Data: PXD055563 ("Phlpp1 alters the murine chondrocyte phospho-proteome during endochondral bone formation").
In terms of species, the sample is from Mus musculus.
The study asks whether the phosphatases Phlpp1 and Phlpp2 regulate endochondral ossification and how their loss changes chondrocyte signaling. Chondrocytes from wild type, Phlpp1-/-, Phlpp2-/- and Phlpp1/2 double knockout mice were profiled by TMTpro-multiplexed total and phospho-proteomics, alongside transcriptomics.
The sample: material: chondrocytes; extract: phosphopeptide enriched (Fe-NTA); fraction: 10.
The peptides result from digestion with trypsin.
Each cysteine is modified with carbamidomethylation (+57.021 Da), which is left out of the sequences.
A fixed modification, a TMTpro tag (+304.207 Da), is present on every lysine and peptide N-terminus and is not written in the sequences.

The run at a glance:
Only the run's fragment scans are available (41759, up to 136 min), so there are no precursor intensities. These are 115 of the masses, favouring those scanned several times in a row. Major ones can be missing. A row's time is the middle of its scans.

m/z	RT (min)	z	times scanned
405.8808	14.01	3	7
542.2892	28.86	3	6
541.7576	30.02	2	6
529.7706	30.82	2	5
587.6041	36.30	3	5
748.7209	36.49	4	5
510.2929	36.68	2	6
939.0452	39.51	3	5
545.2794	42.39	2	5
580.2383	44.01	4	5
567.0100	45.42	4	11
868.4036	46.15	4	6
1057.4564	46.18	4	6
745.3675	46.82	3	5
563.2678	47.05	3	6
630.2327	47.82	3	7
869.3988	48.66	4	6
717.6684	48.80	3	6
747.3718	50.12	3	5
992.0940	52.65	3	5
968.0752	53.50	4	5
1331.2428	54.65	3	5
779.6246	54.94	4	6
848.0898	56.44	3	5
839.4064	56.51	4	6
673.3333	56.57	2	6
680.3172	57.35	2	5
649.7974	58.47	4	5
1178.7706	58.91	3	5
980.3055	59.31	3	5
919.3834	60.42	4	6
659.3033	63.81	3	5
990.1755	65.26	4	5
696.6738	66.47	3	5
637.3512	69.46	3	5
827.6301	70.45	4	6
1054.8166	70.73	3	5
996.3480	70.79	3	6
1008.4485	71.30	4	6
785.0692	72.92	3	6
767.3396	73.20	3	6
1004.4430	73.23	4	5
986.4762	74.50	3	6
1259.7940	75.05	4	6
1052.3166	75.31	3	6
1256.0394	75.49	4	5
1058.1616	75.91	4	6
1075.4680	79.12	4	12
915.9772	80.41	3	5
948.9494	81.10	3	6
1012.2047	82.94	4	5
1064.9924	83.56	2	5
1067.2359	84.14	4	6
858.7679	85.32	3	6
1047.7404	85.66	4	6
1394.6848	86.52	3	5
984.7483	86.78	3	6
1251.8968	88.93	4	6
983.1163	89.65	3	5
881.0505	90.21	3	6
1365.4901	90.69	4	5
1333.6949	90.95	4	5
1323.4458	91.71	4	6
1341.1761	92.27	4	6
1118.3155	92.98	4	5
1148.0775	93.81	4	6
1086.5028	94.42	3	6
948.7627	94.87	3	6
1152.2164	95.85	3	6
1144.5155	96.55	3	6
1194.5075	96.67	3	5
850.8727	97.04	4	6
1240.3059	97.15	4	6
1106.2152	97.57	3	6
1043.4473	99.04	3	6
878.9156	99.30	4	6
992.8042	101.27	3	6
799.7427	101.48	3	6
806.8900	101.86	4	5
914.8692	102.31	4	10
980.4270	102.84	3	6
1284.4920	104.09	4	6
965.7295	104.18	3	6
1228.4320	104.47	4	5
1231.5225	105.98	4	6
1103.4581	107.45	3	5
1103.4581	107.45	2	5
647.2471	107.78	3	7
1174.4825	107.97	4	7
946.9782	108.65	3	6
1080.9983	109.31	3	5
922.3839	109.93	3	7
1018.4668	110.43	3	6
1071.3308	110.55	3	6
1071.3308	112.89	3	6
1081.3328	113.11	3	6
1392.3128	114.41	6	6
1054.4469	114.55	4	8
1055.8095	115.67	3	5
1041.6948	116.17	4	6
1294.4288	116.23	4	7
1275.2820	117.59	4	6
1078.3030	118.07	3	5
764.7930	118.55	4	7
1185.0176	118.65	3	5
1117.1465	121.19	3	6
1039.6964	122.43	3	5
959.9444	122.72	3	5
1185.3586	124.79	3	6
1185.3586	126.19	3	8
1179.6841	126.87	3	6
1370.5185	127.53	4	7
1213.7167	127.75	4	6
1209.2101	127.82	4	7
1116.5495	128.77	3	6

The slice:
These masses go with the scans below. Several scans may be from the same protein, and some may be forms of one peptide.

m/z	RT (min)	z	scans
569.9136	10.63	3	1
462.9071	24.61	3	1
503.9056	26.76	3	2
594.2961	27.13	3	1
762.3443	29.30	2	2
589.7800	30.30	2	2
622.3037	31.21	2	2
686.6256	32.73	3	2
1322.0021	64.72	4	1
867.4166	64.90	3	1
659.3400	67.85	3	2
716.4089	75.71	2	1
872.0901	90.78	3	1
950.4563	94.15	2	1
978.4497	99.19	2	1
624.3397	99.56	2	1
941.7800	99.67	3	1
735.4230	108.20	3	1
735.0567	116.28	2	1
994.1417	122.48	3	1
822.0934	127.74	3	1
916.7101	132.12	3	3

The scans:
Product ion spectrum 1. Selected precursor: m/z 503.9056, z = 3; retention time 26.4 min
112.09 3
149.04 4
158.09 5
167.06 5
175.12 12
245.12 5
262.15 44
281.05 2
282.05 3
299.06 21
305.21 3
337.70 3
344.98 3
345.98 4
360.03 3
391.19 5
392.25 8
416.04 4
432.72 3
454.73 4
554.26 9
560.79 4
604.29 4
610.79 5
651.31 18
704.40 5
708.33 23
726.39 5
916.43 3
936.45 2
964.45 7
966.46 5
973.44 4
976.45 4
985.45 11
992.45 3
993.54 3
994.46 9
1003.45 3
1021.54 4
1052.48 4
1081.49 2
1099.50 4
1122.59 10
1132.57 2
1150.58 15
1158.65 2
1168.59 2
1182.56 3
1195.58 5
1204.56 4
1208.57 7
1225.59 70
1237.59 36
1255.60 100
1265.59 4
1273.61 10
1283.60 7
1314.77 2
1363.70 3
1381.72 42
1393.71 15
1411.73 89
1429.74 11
Peaks accounted for: 175.12 [y1], 262.15 [y2], 391.19 [y3], 554.26 [y4], 651.31 [y5], 708.33 [y6], 432.72 [y7²⁺], 392.25 [b1], 158.09 [y1-NH3], 245.12 [y2-NH3], 704.40 [b4-H3PO4], 1021.54 [b7-H3PO4], 1150.58 [b8-H3PO4], 112.09 [R-NH3 immonium], 305.21 [tag ion]
Call: SS(+79.97)SRGPYESR [0.50]; or SSS(+79.97)RGPYESR [0.45]
Source protein: Hornerin (HRNR, Q86YZ3, Homo sapiens), a common contaminant

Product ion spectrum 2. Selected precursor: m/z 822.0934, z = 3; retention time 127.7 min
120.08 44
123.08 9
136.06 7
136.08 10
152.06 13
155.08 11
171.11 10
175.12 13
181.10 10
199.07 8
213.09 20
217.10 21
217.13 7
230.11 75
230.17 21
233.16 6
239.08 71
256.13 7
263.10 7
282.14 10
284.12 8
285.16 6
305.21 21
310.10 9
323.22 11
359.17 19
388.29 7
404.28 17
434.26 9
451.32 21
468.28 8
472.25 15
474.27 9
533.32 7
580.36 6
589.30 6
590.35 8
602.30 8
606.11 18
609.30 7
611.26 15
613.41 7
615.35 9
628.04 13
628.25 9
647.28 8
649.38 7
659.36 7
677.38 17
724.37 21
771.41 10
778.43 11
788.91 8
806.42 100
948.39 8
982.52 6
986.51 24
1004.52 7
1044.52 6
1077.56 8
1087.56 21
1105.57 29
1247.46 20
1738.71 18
Peaks accounted for: 230.11 [y2], 404.28 [b1], 533.32 [b2], 590.35 [b3], 677.38 [b4], 806.42 [b5], 1004.52 [b7], 1105.57 [b8], 213.09 [y2-NH3], 659.36 [b4-H2O], 986.51 [b7-H2O], 1087.56 [b8-H2O], 649.38 [a4], 778.43 [a5], 171.11 [internal IG], 285.16 [internal IGN], 359.17 [internal PFN], 472.25 [internal PFNL], 120.08 [F immonium], 305.21 [tag ion]
Call: VEGSEPTTPFNLFIGNLNPN [0.90]
Source protein: Nucleolin (Ncl, P09405)

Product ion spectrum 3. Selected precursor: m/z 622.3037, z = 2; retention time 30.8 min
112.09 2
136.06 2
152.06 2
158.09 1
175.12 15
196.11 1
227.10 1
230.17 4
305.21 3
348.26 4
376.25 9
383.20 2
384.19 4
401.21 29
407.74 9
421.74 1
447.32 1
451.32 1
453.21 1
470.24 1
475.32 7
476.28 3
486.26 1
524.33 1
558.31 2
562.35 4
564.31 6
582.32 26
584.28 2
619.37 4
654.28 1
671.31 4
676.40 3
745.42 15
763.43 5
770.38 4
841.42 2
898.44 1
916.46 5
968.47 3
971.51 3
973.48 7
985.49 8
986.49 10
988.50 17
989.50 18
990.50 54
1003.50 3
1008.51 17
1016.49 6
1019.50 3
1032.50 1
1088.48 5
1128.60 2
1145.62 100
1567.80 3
Peaks accounted for: 175.12 [y1], 401.21 [y3], 376.25 [b1], 475.32 [b2], 562.35 [b3], 619.37 [b4], 676.40 [b5], 158.09 [y1-NH3], 383.20 [y3-H2O], 384.19 [y3-NH3], 470.24 [y4-H3PO4], 584.28 [y6-H3PO4], 671.31 [y7-H3PO4], 770.38 [y8-H3PO4], 745.42 [b6-H3PO4], 971.51 [b8-H3PO4], 348.26 [a1], 447.32 [a2], 112.09 [R-NH3 immonium], 305.21 [tag ion]
Call: AVSGGS(+79.97)PER [0.99]
Source protein: Coiled-coil domain-containing protein 120 (Ccdc120, A2AEV7)

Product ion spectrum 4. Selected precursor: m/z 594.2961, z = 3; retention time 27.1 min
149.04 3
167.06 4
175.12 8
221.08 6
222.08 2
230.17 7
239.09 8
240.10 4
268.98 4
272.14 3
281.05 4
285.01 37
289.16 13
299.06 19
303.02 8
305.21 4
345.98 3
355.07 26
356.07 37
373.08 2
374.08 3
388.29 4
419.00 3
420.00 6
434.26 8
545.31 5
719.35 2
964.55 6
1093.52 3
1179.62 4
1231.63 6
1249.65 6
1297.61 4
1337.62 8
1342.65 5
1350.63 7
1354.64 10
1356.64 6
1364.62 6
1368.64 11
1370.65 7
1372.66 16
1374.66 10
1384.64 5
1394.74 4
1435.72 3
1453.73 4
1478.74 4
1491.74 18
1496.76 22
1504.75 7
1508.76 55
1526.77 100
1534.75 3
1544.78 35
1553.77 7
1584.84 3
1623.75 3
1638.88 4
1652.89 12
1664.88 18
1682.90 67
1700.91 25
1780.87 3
Peaks accounted for: 175.12 [y1], 289.16 [y2], 964.55 [y5], 434.26 [b1], 272.14 [y2-NH3], 1249.65 [y8-H3PO4], 719.35 [b4-H3PO4], 1394.74 [b7-H3PO4], 1508.76 [b8-H3PO4], 1780.87 [parent], 305.21 [tag ion]
Call: ESS(+79.97)ENKENR [0.50]; or ES(+79.97)SENKENR [0.40]
Source protein: Ubiquitin-associated protein 2 (Ubap2, Q91VX2)

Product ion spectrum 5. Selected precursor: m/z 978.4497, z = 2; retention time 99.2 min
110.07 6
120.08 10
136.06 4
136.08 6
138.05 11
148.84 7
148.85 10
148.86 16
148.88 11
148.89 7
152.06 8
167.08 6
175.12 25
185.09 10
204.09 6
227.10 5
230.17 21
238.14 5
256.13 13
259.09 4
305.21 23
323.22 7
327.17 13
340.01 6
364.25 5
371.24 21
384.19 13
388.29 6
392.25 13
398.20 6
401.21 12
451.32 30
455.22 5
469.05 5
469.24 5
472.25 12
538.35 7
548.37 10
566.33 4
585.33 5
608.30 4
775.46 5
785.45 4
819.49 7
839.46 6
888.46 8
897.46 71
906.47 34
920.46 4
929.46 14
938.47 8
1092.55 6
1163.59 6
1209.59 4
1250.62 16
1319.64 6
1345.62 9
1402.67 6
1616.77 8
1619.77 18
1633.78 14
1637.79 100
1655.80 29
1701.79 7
Peaks accounted for: 175.12 [y1], 401.21 [y3], 472.25 [y4], 585.33 [y5], 785.45 [y7], 1092.55 [y9], 1163.59 [y10], 1250.62 [y11], 392.25 [b1], 384.19 [y3-NH3], 455.22 [y4-NH3], 1319.64 [y12-H3PO4], 608.30 [b3-H3PO4], 364.25 [a1], 929.46 [parent-H3PO4²⁺], 120.08 [F immonium], 305.21 [tag ion]
Call: SM(+15.99)S(+79.97)SAFCSLLAPER [0.95]
Source protein: Ras and Rab interactor 1 (Rin1, Q921Q7)

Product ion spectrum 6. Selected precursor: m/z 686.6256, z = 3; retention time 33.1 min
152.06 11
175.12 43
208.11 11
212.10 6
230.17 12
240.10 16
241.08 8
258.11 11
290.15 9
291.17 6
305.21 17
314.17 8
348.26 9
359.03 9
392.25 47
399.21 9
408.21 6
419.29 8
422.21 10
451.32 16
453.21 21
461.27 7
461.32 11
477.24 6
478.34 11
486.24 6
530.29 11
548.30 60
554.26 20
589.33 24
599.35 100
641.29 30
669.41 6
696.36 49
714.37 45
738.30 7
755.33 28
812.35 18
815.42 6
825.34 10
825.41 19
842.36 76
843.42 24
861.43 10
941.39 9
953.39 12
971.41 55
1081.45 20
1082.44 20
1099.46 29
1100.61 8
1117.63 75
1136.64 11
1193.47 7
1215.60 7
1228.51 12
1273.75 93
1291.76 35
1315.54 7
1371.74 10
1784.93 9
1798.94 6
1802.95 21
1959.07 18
Peaks accounted for: 175.12 [y1], 290.15 [y2], 453.21 [y3], 554.26 [y4], 641.29 [y5], 755.33 [y6], 842.36 [y7], 971.41 [y8], 1099.46 [y9], 1228.51 [y10], 1315.54 [y11], 392.25 [b1], 738.30 [y6-NH3], 825.34 [y7-NH3], 953.39 [y8-H2O], 1081.45 [y9-H2O], 1082.44 [y9-NH3], 461.27 [b2-H2O], 548.30 [b3-H3PO4], 812.35 [b5-H2O], 861.43 [b6-H3PO4], 941.39 [b6-H2O], 240.10 [internal EQ-H2O], 258.11 [internal EQ], 305.21 [tag ion]
Call: SSS(+79.97)PSEQESNSTYDR [0.75]; or SS(+79.97)SPSEQESNSTYDR [0.20]
Source protein: Discoidin domain-containing receptor 2 (Ddr2, Q62371)

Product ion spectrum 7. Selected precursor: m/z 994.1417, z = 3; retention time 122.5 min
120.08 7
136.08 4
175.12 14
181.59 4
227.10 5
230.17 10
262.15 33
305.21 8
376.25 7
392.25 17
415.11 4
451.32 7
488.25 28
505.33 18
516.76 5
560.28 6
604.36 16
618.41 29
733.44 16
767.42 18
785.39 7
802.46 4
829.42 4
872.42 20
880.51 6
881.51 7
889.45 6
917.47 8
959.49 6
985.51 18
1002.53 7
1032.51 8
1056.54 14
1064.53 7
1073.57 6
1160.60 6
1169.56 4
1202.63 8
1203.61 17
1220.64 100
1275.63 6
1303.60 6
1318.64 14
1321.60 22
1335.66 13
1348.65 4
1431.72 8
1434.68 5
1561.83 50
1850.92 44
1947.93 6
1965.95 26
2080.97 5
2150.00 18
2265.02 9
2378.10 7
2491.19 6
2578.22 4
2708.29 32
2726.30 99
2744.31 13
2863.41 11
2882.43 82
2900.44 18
Peaks accounted for: 175.12 [y1], 262.15 [y2], 488.25 [y4], 889.45 [y8], 1002.53 [y9], 1073.57 [y10], 1220.64 [y11], 1335.66 [y12], 1561.83 [y14], 1850.92 [y17], 1965.95 [y18], 2080.97 [y19], 392.25 [b1], 505.33 [b2], 618.41 [b3], 733.44 [b4], 785.39 [y7-NH3], 872.42 [y8-NH3], 985.51 [y9-NH3], 1056.54 [y10-NH3], 1202.63 [y11-H2O], 1203.61 [y11-NH3], 1318.64 [y12-NH3], 1431.72 [y13-NH3], 1947.93 [y18-H2O], 2150.00 [y20-H3PO4], 2265.02 [y21-H3PO4], 2378.10 [y22-H3PO4], 2491.19 [y23-H3PO4], 802.46 [b5-H3PO4], 1032.51 [b7-H3PO4], 1321.60 [b10-H3PO4], 1434.68 [b11-H3PO4], 227.10 [internal PE], 120.08 [F immonium], 305.21 [tag ion]
Call: SLLDS(+79.97)DDSSDLLDFALSASRPESR [0.99]
Source protein: Transcription factor Gibbin (Ahdc1, Q6PAL7)

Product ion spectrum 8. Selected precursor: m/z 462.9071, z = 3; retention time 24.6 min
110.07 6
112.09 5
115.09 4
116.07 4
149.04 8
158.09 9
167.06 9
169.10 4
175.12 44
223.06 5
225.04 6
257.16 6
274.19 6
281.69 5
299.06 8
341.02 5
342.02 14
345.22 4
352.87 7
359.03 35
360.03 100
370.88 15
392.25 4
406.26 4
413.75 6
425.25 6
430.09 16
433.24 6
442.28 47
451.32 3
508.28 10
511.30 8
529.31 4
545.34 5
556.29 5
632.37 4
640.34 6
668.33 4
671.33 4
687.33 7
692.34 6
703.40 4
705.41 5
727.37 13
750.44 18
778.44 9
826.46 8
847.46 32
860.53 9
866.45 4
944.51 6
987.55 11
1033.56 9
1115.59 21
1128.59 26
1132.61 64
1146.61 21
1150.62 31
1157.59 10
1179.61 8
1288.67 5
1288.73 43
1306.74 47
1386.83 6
Peaks accounted for: 175.12 [y1], 274.19 [y2], 345.22 [y3], 442.28 [y4], 406.26 [b1], 281.69 [b2²⁺], 778.44 [b4], 158.09 [y1-NH3], 257.16 [y2-NH3], 425.25 [y4-NH3], 511.30 [y5-H3PO4], 640.34 [y6-H3PO4], 727.37 [y7-H3PO4], 545.34 [b2-NH3], 632.37 [b3-NH3], 847.46 [b5-H3PO4], 944.51 [b6-H3PO4], 508.28 [b7-H3PO4²⁺], 750.44 [a4], 112.09 [R-NH3 immonium]
Call: TRSES(+79.97)PAVR [0.98]
Source protein: DNA (cytosine-5)-methyltransferase 3B (Dnmt3b, O88509)

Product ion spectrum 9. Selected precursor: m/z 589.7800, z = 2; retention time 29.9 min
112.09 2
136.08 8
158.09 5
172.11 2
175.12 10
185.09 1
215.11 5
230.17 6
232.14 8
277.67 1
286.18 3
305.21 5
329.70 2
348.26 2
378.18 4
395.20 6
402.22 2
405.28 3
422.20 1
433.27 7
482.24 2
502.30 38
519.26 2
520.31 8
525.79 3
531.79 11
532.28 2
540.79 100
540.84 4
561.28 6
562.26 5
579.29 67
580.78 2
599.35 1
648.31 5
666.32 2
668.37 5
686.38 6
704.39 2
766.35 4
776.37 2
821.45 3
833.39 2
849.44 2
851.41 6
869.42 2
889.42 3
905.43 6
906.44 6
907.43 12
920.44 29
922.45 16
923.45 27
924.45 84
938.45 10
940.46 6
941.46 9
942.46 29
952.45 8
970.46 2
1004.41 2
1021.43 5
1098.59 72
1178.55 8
Peaks accounted for: 175.12 [y1], 232.14 [y2], 395.20 [y3], 482.24 [y4], 579.29 [y5], 433.27 [b1], 158.09 [y1-NH3], 215.11 [y2-NH3], 378.18 [y3-NH3], 561.28 [y5-H2O], 562.26 [y5-NH3], 648.31 [y6-H3PO4], 502.30 [b2-H3PO4], 599.35 [b3-H3PO4], 686.38 [b4-H3PO4], 766.35 [b4-H2O], 849.44 [b5-H3PO4], 405.28 [a1], 540.79 [parent-H3PO4²⁺], 580.78 [parent-H2O²⁺], 1178.55 [parent], 185.09 [internal PS], 112.09 [R-NH3 immonium], 136.08 [Y immonium], 305.21 [tag ion]
Call: QS(+79.97)PSYGR [0.99]
Source protein: Hornerin (HRNR, Q86YZ3, Homo sapiens), a common contaminant

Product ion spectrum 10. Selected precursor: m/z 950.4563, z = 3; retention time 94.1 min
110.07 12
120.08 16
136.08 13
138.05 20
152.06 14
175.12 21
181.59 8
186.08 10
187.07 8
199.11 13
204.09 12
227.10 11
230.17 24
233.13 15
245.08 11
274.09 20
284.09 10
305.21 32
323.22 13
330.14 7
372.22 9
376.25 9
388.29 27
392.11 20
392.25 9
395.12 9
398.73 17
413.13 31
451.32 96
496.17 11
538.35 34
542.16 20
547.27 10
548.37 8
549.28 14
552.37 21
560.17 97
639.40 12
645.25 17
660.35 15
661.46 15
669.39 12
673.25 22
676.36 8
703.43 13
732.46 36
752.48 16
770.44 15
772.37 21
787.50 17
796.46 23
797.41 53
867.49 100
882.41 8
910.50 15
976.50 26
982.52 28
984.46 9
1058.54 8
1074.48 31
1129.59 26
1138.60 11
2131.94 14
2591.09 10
Peaks accounted for: 451.32 [y1], 552.37 [y2], 796.46 [y4], 398.73 [y4²⁺], 1058.54 [y6], 392.25 [b1], 1074.48 [b7], 732.46 [y4-CH4SO], 676.36 [b4-H2O], 976.50 [b7-H3PO4], 120.08 [F immonium], 136.08 [Y immonium], 305.21 [tag ion]
Call: SNSTS(+79.97)VNPYSAGEIDFPM(+15.99)TK [0.45]; or SNS(+79.97)TSVNPYSAGEIDFPM(+15.99)TK [0.25]; or SNST(+79.97)SVNPYSAGEIDFPM(+15.99)TK [0.20]
Source protein: Pro-interleukin-16 (Il16, O54824)

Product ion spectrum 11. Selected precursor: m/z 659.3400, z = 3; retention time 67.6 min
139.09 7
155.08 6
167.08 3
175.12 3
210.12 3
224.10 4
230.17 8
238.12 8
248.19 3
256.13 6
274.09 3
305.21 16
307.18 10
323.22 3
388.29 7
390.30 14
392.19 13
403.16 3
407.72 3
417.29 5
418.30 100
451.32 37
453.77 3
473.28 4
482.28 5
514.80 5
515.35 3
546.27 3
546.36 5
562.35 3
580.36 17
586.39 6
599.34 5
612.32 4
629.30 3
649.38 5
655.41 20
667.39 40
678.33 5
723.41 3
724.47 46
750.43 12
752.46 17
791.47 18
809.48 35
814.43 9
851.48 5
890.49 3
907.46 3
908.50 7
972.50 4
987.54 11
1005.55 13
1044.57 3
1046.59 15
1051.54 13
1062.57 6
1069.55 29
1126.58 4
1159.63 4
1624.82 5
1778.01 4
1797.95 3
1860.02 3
Peaks accounted for: 451.32 [y1], 580.36 [y2], 667.39 [y3], 814.43 [y4], 407.72 [y4²⁺], 972.50 [y6], 1069.55 [y7], 1126.58 [y8], 612.32 [y9²⁺], 418.30 [b1], 515.35 [b2], 586.39 [b3], 907.46 [b6], 562.35 [y2-H2O], 649.38 [y3-H2O], 750.43 [y4-CH4SO], 851.48 [y5-CH4SO], 908.50 [y6-CH4SO], 1005.55 [y7-CH4SO], 1051.54 [y7-H2O], 1062.57 [y8-CH4SO], 1159.63 [y9-CH4SO], 655.41 [b4-H3PO4], 752.46 [b5-H3PO4], 809.48 [b6-H3PO4], 390.30 [a1], 155.08 [internal PG], 238.12 [internal PGT-H2O], 256.13 [internal PGT], 403.16 [internal PGTM(+15.99)], 305.21 [tag ion]
Call: LPAS(+79.97)PGPGTM(+15.99)SEK [0.99]
Source protein: Ptms protein (Ptms, Q66JR8)

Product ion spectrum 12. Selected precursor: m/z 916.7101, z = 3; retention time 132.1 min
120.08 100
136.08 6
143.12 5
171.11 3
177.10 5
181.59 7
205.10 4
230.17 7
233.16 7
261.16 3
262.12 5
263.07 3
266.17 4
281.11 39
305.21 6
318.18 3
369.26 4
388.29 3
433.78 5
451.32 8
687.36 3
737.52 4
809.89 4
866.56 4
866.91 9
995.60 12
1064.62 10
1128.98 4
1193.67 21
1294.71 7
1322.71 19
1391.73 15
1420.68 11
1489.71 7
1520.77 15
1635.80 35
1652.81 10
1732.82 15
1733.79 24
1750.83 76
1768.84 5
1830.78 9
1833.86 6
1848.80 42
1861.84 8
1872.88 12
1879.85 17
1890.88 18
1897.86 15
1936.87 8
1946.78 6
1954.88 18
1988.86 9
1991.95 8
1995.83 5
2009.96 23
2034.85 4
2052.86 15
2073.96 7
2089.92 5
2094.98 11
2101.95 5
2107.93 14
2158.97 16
Peaks accounted for: 281.11 [y2], 737.52 [b1], 369.26 [b1²⁺], 866.56 [b2], 433.78 [b2²⁺], 995.60 [b3], 1420.68 [b6], 1946.78 [b10], 1064.62 [b4-H3PO4], 1193.67 [b5-H3PO4], 1322.71 [b6-H3PO4], 1489.71 [b7-H3PO4], 1733.79 [b9-H3PO4], 1848.80 [b10-H3PO4], 1995.83 [b11-H3PO4], 2052.86 [b12-H3PO4], 1128.98 [b14-H3PO4²⁺], 143.12 [internal GL-CO], 171.11 [internal GL], 177.10 [internal GF-CO], 205.10 [internal GF], 233.16 [internal LF-CO], 261.16 [internal LF], 262.12 [internal GFG], 263.07 [internal DM(+15.99)], 318.18 [internal FGL], 120.08 [F immonium], 305.21 [tag ion]
Call: KEES(+79.97)EES(+79.97)EDDM(+15.99)GFGLFD [0.99]
Source protein: Large ribosomal subunit protein P1 (Rplp1, P47955)

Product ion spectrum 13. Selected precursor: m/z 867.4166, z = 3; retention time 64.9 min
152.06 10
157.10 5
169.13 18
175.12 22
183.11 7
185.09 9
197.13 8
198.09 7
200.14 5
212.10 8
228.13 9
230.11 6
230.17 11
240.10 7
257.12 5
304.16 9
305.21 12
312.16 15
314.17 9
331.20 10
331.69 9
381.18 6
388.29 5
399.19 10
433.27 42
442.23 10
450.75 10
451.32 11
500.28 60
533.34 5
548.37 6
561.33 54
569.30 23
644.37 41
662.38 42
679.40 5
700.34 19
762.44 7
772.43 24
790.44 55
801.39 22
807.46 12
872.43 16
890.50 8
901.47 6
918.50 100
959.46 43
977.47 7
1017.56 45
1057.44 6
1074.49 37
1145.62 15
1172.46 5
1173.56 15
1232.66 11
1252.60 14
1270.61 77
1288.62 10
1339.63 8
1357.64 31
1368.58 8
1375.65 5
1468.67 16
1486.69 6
Peaks accounted for: 175.12 [y1], 304.16 [y2], 500.28 [y4], 1057.44 [y9], 1172.46 [y10], 1368.58 [y12], 433.27 [b1], 561.33 [b2], 662.38 [b3], 790.44 [b4], 918.50 [b5], 1017.56 [b6], 1145.62 [b7], 1232.66 [b8], 569.30 [y5-H3PO4], 700.34 [y6-H3PO4], 801.39 [y7-H3PO4], 872.43 [y8-H3PO4], 959.46 [y9-H3PO4], 1074.49 [y10-H3PO4], 1173.56 [y11-H3PO4], 1270.61 [y12-H3PO4], 1357.64 [y13-H3PO4], 644.37 [b3-H2O], 772.43 [b4-H2O], 901.47 [b5-NH3], 533.34 [a2], 762.44 [a4], 890.50 [a5], 157.10 [internal SP-CO], 169.13 [internal PV-CO], 185.09 [internal SP], 197.13 [internal PV], 200.14 [internal QV-CO], 212.10 [internal QT-H2O], 228.13 [internal QV], 230.11 [internal QT], 257.12 [internal QQ], 312.16 [internal PVD], 399.19 [internal SPVD], 305.21 [tag ion]
Call: QQTQQVQSPVDSATMS(+79.97)PVER [0.99]
Source protein: RAS protein activator like 2 (Rasal2, E9PW37)

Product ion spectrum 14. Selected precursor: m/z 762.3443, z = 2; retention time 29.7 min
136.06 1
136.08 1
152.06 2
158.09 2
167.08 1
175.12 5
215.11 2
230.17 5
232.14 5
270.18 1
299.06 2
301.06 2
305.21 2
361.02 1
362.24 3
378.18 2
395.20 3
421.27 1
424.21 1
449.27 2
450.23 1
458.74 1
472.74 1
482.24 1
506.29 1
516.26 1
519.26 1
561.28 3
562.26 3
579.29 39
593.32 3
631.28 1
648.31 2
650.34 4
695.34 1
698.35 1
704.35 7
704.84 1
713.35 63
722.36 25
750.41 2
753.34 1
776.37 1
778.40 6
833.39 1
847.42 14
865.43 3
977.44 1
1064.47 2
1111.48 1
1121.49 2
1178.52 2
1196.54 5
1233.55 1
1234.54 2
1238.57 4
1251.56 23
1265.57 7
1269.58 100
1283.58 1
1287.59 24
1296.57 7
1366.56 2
Relative to scan 9, the neutral mass is about 345.13 Da heavier. Recurring here: that scan's y1, y2, y3, y4 and y5. Moved by the same mass: that scan's b1 to 778.40 (b6 here).
Peaks accounted for: 175.12 [y1], 232.14 [y2], 395.20 [y3], 482.24 [y4], 579.29 [y5], 362.24 [b1], 449.27 [b2], 506.29 [b3], 593.32 [b4], 650.34 [b5], 778.40 [b6], 158.09 [y1-NH3], 215.11 [y2-NH3], 378.18 [y3-NH3], 561.28 [y5-H2O], 562.26 [y5-NH3], 648.31 [y6-H3PO4], 776.37 [y7-H3PO4], 833.39 [y8-H3PO4], 977.44 [y10-H3PO4], 1064.47 [y11-H3PO4], 847.42 [b7-H3PO4], 1111.48 [b9-H2O], 421.27 [a2], 750.41 [a6], 713.35 [parent-H3PO4²⁺], 753.34 [parent-H2O²⁺], 136.08 [Y immonium], 305.21 [tag ion]
Call: GSGSGQS(+79.97)PSYGR [0.99]
Source protein: Hornerin (HRNR, Q86YZ3, Homo sapiens), a common contaminant

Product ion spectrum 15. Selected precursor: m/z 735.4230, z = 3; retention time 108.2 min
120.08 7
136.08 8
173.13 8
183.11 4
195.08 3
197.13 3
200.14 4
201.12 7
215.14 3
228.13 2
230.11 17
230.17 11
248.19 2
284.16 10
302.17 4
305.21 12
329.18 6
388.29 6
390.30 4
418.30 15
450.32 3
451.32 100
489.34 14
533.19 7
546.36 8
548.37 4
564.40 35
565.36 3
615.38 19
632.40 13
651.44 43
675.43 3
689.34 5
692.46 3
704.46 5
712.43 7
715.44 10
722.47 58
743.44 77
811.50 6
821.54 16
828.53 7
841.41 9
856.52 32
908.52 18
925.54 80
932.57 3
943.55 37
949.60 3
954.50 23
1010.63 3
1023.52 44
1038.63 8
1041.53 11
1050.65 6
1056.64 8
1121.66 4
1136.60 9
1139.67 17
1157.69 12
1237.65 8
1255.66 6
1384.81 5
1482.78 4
Peaks accounted for: 451.32 [y1], 564.40 [y2], 651.44 [y3], 722.47 [y4], 821.54 [y5], 949.60 [y6], 1050.65 [y7], 418.30 [b1], 489.34 [b2], 546.36 [b3], 841.41 [b5], 954.50 [b6], 1041.53 [b7], 1255.66 [b9], 1482.78 [b11], 704.46 [y4-H2O], 932.57 [y6-NH3], 615.38 [b4-H3PO4], 743.44 [b5-H3PO4], 856.52 [b6-H3PO4], 943.55 [b7-H3PO4], 1023.52 [b7-H2O], 1056.64 [b8-H3PO4], 1136.60 [b8-H2O], 1157.69 [b9-H3PO4], 1237.65 [b9-H2O], 1384.81 [b11-H3PO4], 390.30 [a1], 173.13 [internal LS-CO], 183.11 [internal LS-H2O], 197.13 [internal IT-H2O], 200.14 [internal QV-CO], 201.12 [internal LS], 215.14 [internal IT], 228.13 [internal QV], 230.11 [internal TQ], 284.16 [internal SIT-H2O], 302.17 [internal SIT], 329.18 [internal QLS], 305.21 [tag ion]
Call: LAGS(+79.97)QLSITQVASIK [0.99]
Source protein: RAS protein activator like 2 (Rasal2, E9PW37)

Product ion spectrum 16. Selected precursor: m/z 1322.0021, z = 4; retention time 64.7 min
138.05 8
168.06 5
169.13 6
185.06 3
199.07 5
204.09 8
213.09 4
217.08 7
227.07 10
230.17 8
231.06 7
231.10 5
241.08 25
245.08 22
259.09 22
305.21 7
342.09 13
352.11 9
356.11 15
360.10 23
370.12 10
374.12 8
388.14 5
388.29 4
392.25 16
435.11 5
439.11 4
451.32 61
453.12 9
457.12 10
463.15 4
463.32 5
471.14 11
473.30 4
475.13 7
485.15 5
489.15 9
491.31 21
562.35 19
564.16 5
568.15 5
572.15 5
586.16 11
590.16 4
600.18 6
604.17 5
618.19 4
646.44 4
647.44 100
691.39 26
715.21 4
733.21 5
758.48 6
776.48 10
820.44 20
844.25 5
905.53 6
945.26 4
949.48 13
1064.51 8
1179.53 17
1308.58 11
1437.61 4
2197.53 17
Peaks accounted for: 451.32 [y1], 647.44 [y3], 776.48 [y4], 905.53 [y5], 392.25 [b1], 491.31 [b2], 562.35 [b3], 691.39 [b4], 820.44 [b5], 949.48 [b6], 1064.51 [b7], 1179.53 [b8], 1308.58 [b9], 1437.61 [b10], 758.48 [y4-H2O], 473.30 [b2-H2O], 463.32 [a2], 217.08 [internal ED-CO], 227.07 [internal ED-H2O], 231.06 [internal DD], 231.10 [internal EE-CO], 241.08 [internal EE-H2O], 245.08 [internal ED], 259.09 [internal EE], 342.09 [internal EDD-H2O], 356.11 [internal EED-H2O], 360.10 [internal EDD], 370.12 [internal EEE-H2O], 374.12 [internal EED], 388.14 [internal EEE], 475.13 [internal DEDD], 489.15 [internal EEDD], 305.21 [tag ion]
Call: SVAEEEDDEEEDEDDEDEDDEEEDDEDDDEEEEEEEPVK [0.90]
Source protein: Nucleolin (Ncl, P09405)

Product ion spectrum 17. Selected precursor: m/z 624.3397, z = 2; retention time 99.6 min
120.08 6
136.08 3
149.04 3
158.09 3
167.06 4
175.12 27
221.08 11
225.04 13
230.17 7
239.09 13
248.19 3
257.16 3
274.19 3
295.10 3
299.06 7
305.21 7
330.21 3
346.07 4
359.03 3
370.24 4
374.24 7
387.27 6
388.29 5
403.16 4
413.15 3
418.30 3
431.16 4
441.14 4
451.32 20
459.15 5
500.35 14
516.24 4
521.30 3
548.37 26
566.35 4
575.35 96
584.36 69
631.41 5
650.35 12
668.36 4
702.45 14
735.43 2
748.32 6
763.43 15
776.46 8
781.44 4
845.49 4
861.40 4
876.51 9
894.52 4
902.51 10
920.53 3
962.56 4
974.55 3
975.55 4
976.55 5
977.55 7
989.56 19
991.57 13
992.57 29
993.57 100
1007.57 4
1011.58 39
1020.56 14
Peaks accounted for: 175.12 [y1], 274.19 [y2], 387.27 [y3], 500.35 [y4], 776.46 [y6], 748.32 [b3], 861.40 [b4], 158.09 [y1-NH3], 257.16 [y2-NH3], 370.24 [y3-NH3], 521.30 [b2-H3PO4], 650.35 [b3-H3PO4], 763.43 [b4-H3PO4], 876.51 [b5-H3PO4], 575.35 [parent-H3PO4²⁺], 120.08 [F immonium], 305.21 [tag ion]
Call: S(+79.97)FEILVR [0.90]; or S(+79.97)FELLVR [0.10]
Source protein: Pro-interleukin-16 (Il16, O54824) (or a close relative)

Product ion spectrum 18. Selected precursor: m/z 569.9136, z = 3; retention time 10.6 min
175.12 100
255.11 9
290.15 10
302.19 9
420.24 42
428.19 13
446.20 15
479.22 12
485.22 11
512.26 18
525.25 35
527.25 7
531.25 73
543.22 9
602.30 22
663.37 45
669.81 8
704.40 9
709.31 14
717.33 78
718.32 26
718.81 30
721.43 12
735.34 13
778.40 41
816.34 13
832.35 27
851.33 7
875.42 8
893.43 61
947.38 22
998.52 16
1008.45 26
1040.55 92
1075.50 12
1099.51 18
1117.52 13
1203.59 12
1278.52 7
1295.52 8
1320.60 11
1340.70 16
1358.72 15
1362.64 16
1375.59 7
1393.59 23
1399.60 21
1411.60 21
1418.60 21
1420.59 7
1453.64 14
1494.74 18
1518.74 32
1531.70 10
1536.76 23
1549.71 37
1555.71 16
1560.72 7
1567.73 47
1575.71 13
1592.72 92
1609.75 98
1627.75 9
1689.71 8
Peaks accounted for: 175.12 [y1], 290.15 [y2], 663.37 [b3], 778.40 [b4], 893.43 [b5], 1008.45 [b6], 446.20 [y4-H3PO4], 602.30 [y5-H3PO4], 717.33 [y6-H3PO4], 832.35 [y7-H3PO4], 947.38 [y8-H3PO4], 875.42 [b5-H2O], 1320.60 [b9-H3PO4], 718.32 [b10-H3PO4²⁺]
Call: RSDDDDRSS(+79.97)DR [0.65]; or RSDDDDRS(+79.97)SDR [0.30]
Source protein: Nuclear cap-binding protein subunit 1 (Ncbp1, Q3UYV9)

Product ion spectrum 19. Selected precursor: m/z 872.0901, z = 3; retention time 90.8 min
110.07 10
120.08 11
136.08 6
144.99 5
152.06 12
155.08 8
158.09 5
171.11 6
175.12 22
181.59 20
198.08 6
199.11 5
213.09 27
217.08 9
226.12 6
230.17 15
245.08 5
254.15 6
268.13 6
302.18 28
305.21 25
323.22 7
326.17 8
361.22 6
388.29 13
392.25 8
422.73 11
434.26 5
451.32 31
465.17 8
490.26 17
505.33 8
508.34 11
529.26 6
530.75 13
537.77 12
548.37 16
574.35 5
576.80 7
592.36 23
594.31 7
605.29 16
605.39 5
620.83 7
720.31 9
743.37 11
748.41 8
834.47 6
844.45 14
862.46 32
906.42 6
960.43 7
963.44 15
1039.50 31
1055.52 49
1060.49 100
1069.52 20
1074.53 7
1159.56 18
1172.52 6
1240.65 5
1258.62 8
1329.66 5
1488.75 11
Peaks accounted for: 175.12 [y1], 361.22 [y3], 490.26 [y4], 605.29 [y5], 720.31 [y6], 906.42 [y8], 963.44 [y9], 1060.49 [y10], 530.75 [y10²⁺], 1159.56 [y11], 1258.62 [y12], 1329.66 [y13], 392.25 [b1], 505.33 [b2], 592.36 [b3], 960.43 [b6], 1172.52 [b8], 158.09 [y1-NH3], 574.35 [b3-H2O], 748.41 [b5-H3PO4], 862.46 [b6-H3PO4], 1074.53 [b8-H3PO4], 254.15 [internal VPG], 326.17 [internal PDL], 305.21 [tag ion]
Call: SISS(+79.97)SNPDLAVVPGSVDDEVSR [0.60]; or SISSS(+79.97)NPDLAVVPGSVDDEVSR [0.35]
Source protein: Dedicator of cytokinesis protein 6 (Dock6, Q8VDR9)

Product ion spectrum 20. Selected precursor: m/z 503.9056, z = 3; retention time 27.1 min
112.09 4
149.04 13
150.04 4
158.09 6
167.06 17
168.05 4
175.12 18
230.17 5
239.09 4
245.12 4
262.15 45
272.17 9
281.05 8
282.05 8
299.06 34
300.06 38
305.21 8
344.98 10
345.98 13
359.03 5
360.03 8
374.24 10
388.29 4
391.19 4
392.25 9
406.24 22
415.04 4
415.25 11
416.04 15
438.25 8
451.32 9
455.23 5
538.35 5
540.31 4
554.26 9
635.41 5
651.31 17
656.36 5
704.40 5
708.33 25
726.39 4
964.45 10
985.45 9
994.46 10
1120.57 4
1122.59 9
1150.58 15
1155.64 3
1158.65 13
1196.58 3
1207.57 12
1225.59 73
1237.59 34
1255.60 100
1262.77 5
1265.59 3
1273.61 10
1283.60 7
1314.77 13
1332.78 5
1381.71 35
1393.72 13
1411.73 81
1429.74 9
Peaks accounted for: 175.12 [y1], 262.15 [y2], 391.19 [y3], 554.26 [y4], 651.31 [y5], 708.33 [y6], 392.25 [b1], 158.09 [y1-NH3], 245.12 [y2-NH3], 704.40 [b4-H3PO4], 1150.58 [b8-H3PO4], 112.09 [R-NH3 immonium], 305.21 [tag ion]
Call: SS(+79.97)SRGPYESR [0.50]; or SSS(+79.97)RGPYESR [0.40]
Source protein: Hornerin (HRNR, Q86YZ3, Homo sapiens), a common contaminant

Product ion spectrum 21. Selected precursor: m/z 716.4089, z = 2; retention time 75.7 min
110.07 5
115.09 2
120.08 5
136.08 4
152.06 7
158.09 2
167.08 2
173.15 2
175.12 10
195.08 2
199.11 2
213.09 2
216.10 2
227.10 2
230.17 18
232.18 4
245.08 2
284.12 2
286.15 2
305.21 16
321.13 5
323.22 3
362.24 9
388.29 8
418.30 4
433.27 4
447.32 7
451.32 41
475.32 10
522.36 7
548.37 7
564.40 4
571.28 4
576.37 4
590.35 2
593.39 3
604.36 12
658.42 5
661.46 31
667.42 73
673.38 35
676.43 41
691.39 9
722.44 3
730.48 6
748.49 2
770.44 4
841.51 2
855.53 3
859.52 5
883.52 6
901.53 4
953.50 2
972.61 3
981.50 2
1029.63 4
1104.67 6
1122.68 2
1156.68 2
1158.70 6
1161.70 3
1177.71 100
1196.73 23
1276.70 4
Peaks accounted for: 451.32 [y1], 564.40 [y2], 661.46 [y3], 362.24 [b1], 475.32 [b2], 604.36 [b3], 981.50 [b6], 730.48 [y4-H3PO4], 859.52 [y5-H3PO4], 972.61 [y6-H3PO4], 673.38 [b4-H3PO4], 770.44 [b5-H3PO4], 883.52 [b6-H3PO4], 447.32 [a2], 576.37 [a3], 953.50 [a6], 667.42 [parent-H3PO4²⁺], 305.21 [tag ion]
Call: GLES(+79.97)PLK [0.99]
Source protein: Phosphatidylinositide phosphatase SAC2 (Inpp5f, Q8CDA1)

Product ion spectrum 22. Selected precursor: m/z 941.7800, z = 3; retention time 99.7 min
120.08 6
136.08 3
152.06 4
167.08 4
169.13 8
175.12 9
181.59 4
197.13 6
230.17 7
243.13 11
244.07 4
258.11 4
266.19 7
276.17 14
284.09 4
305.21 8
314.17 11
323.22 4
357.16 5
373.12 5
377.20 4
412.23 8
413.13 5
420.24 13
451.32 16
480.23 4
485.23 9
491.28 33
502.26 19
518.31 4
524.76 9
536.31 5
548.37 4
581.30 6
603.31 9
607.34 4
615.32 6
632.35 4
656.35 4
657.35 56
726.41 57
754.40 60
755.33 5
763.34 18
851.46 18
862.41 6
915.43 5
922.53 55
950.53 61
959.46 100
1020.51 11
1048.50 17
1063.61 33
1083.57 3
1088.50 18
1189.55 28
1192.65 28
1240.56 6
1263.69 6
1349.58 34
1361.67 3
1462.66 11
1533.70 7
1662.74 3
Peaks accounted for: 175.12 [y1], 276.17 [y2], 502.26 [y4], 603.31 [y5], 763.34 [y6], 862.41 [y7], 959.46 [y8], 480.23 [y8²⁺], 1088.50 [y9], 1189.55 [y10], 1349.58 [y11], 1462.66 [y12], 1533.70 [y13], 1662.74 [y14], 420.24 [b1], 491.28 [b2], 755.33 [b4], 1048.50 [b7], 1361.67 [b10], 485.23 [y4-NH3], 657.35 [b4-H3PO4], 754.40 [b5-H3PO4], 851.46 [b6-H3PO4], 950.53 [b7-H3PO4], 1063.61 [b8-H3PO4], 1192.65 [b9-H3PO4], 1263.69 [b10-H3PO4], 1020.51 [a7], 169.13 [internal PV-CO], 197.13 [internal PV], 243.13 [internal LE], 314.17 [internal LEA], 357.16 [internal PVC], 536.31 [internal PPVLE], 607.34 [internal PPVLEA], 305.21 [tag ion]
Call: DAPS(+79.97)PPVLEAICTEPVCTPETR [0.99]
Source protein: DNA (cytosine-5)-methyltransferase 3B (Dnmt3b, O88509)

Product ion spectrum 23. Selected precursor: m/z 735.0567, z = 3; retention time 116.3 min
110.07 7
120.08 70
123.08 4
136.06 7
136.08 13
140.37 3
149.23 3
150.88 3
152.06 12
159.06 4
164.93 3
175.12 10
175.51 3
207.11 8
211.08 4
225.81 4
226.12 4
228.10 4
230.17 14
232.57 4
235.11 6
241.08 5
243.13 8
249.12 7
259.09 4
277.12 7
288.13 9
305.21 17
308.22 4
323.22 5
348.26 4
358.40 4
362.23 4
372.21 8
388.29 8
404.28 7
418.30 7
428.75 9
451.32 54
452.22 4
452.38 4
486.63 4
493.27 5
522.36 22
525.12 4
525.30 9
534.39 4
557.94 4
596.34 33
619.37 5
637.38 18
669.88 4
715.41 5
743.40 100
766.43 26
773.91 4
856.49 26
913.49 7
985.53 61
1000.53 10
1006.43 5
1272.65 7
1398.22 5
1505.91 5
Peaks accounted for: 451.32 [y1], 522.36 [y2], 637.38 [y3], 766.43 [y4], 913.49 [y5], 1000.53 [y6], 362.23 [b1], 525.30 [b2], 596.34 [b3], 743.40 [b4], 856.49 [b5], 985.53 [b6], 619.37 [y3-H2O], 1272.65 [b9-H2O], 715.41 [a4], 207.11 [internal YA-CO], 235.11 [internal YA], 243.13 [internal IE], 249.12 [internal EF-CO], 277.12 [internal EF], 120.08 [F immonium], 136.08 [Y immonium], 305.21 [tag ion]
Call: GYAFIEFASFEDAK [0.99]
Source protein: Nucleolin (Ncl, P09405)

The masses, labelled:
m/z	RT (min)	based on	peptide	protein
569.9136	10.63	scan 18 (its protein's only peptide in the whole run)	RSDDDDRSS(+79.97)DR (site uncertain)	Ncbp1 (rests on one peptide)
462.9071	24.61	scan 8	TRSES(+79.97)PAVR	Dnmt3b
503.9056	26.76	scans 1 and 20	SS(+79.97)SRGPYESR (site uncertain)	HRNR of Homo sapiens, a contaminant
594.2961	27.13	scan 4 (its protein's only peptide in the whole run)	ESS(+79.97)ENKENR (site uncertain)	Ubap2 (rests on one peptide)
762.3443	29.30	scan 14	GSGSGQS(+79.97)PSYGR	HRNR of Homo sapiens, a contaminant
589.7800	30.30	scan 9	QS(+79.97)PSYGR	HRNR of Homo sapiens, a contaminant
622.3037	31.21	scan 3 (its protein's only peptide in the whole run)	AVSGGS(+79.97)PER	Ccdc120 (rests on one peptide)
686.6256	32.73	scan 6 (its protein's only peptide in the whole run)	SSS(+79.97)PSEQESNSTYDR (site uncertain)	Ddr2 (rests on one peptide)
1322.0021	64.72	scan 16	SVAEEEDDEEEDEDDEDEDDEEEDDEDDDEEEEEEEPVK	Ncl
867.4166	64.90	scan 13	QQTQQVQSPVDSATMS(+79.97)PVER	Rasal2
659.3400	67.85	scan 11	LPAS(+79.97)PGPGTM(+15.99)SEK	Ptms
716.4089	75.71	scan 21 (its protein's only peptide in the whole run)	GLES(+79.97)PLK	Inpp5f (rests on one peptide)
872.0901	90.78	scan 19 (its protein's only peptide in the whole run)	SISS(+79.97)SNPDLAVVPGSVDDEVSR (site uncertain)	Dock6 (rests on one peptide)
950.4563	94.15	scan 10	SNSTS(+79.97)VNPYSAGEIDFPM(+15.99)TK (site uncertain)	Il16
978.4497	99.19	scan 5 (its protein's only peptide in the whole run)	SM(+15.99)S(+79.97)SAFCSLLAPER	Rin1 (rests on one peptide)
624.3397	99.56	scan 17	S(+79.97)FEILVR	Il16 (or a close relative)
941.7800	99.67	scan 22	DAPS(+79.97)PPVLEAICTEPVCTPETR	Dnmt3b
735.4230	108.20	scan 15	LAGS(+79.97)QLSITQVASIK	Rasal2
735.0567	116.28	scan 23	GYAFIEFASFEDAK	Ncl
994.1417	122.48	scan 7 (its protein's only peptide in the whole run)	SLLDS(+79.97)DDSSDLLDFALSASRPESR	Ahdc1 (rests on one peptide)
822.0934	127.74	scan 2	VEGSEPTTPFNLFIGNLNPN	Ncl
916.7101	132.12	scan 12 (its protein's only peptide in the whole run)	KEES(+79.97)EES(+79.97)EDDM(+15.99)GFGLFD	Rplp1 (rests on one peptide)

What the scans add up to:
- Scans 1, 9, 14 and 20: 3 peptides of Hornerin (HRNR, Q86YZ3, Homo sapiens), a common contaminant. These scans cover residues 897-908 and 1268-1277 of its 2850 residues.
- Scans 2, 16 and 23: 3 peptides of Nucleolin (Ncl, P09405). These scans cover residues 238-276, 300-319 and 525-538 of its 707 residues.
- Scans 8 and 22: 2 peptides of DNA (cytosine-5)-methyltransferase 3B (Dnmt3b, O88509). These scans cover residues 36-57 and 112-120 of its 859 residues.
- Scans 10 and 17: 2 peptides of Pro-interleukin-16 (Il16, O54824). These scans cover residues 137-156 and 583-589 of its 1322 residues. 1 of the peptides could also come from a close relative.
- Scans 13 and 15: 2 peptides of RAS protein activator like 2 (Rasal2, E9PW37). These scans cover residues 880-894 and 1086-1105 of its 1286 residues.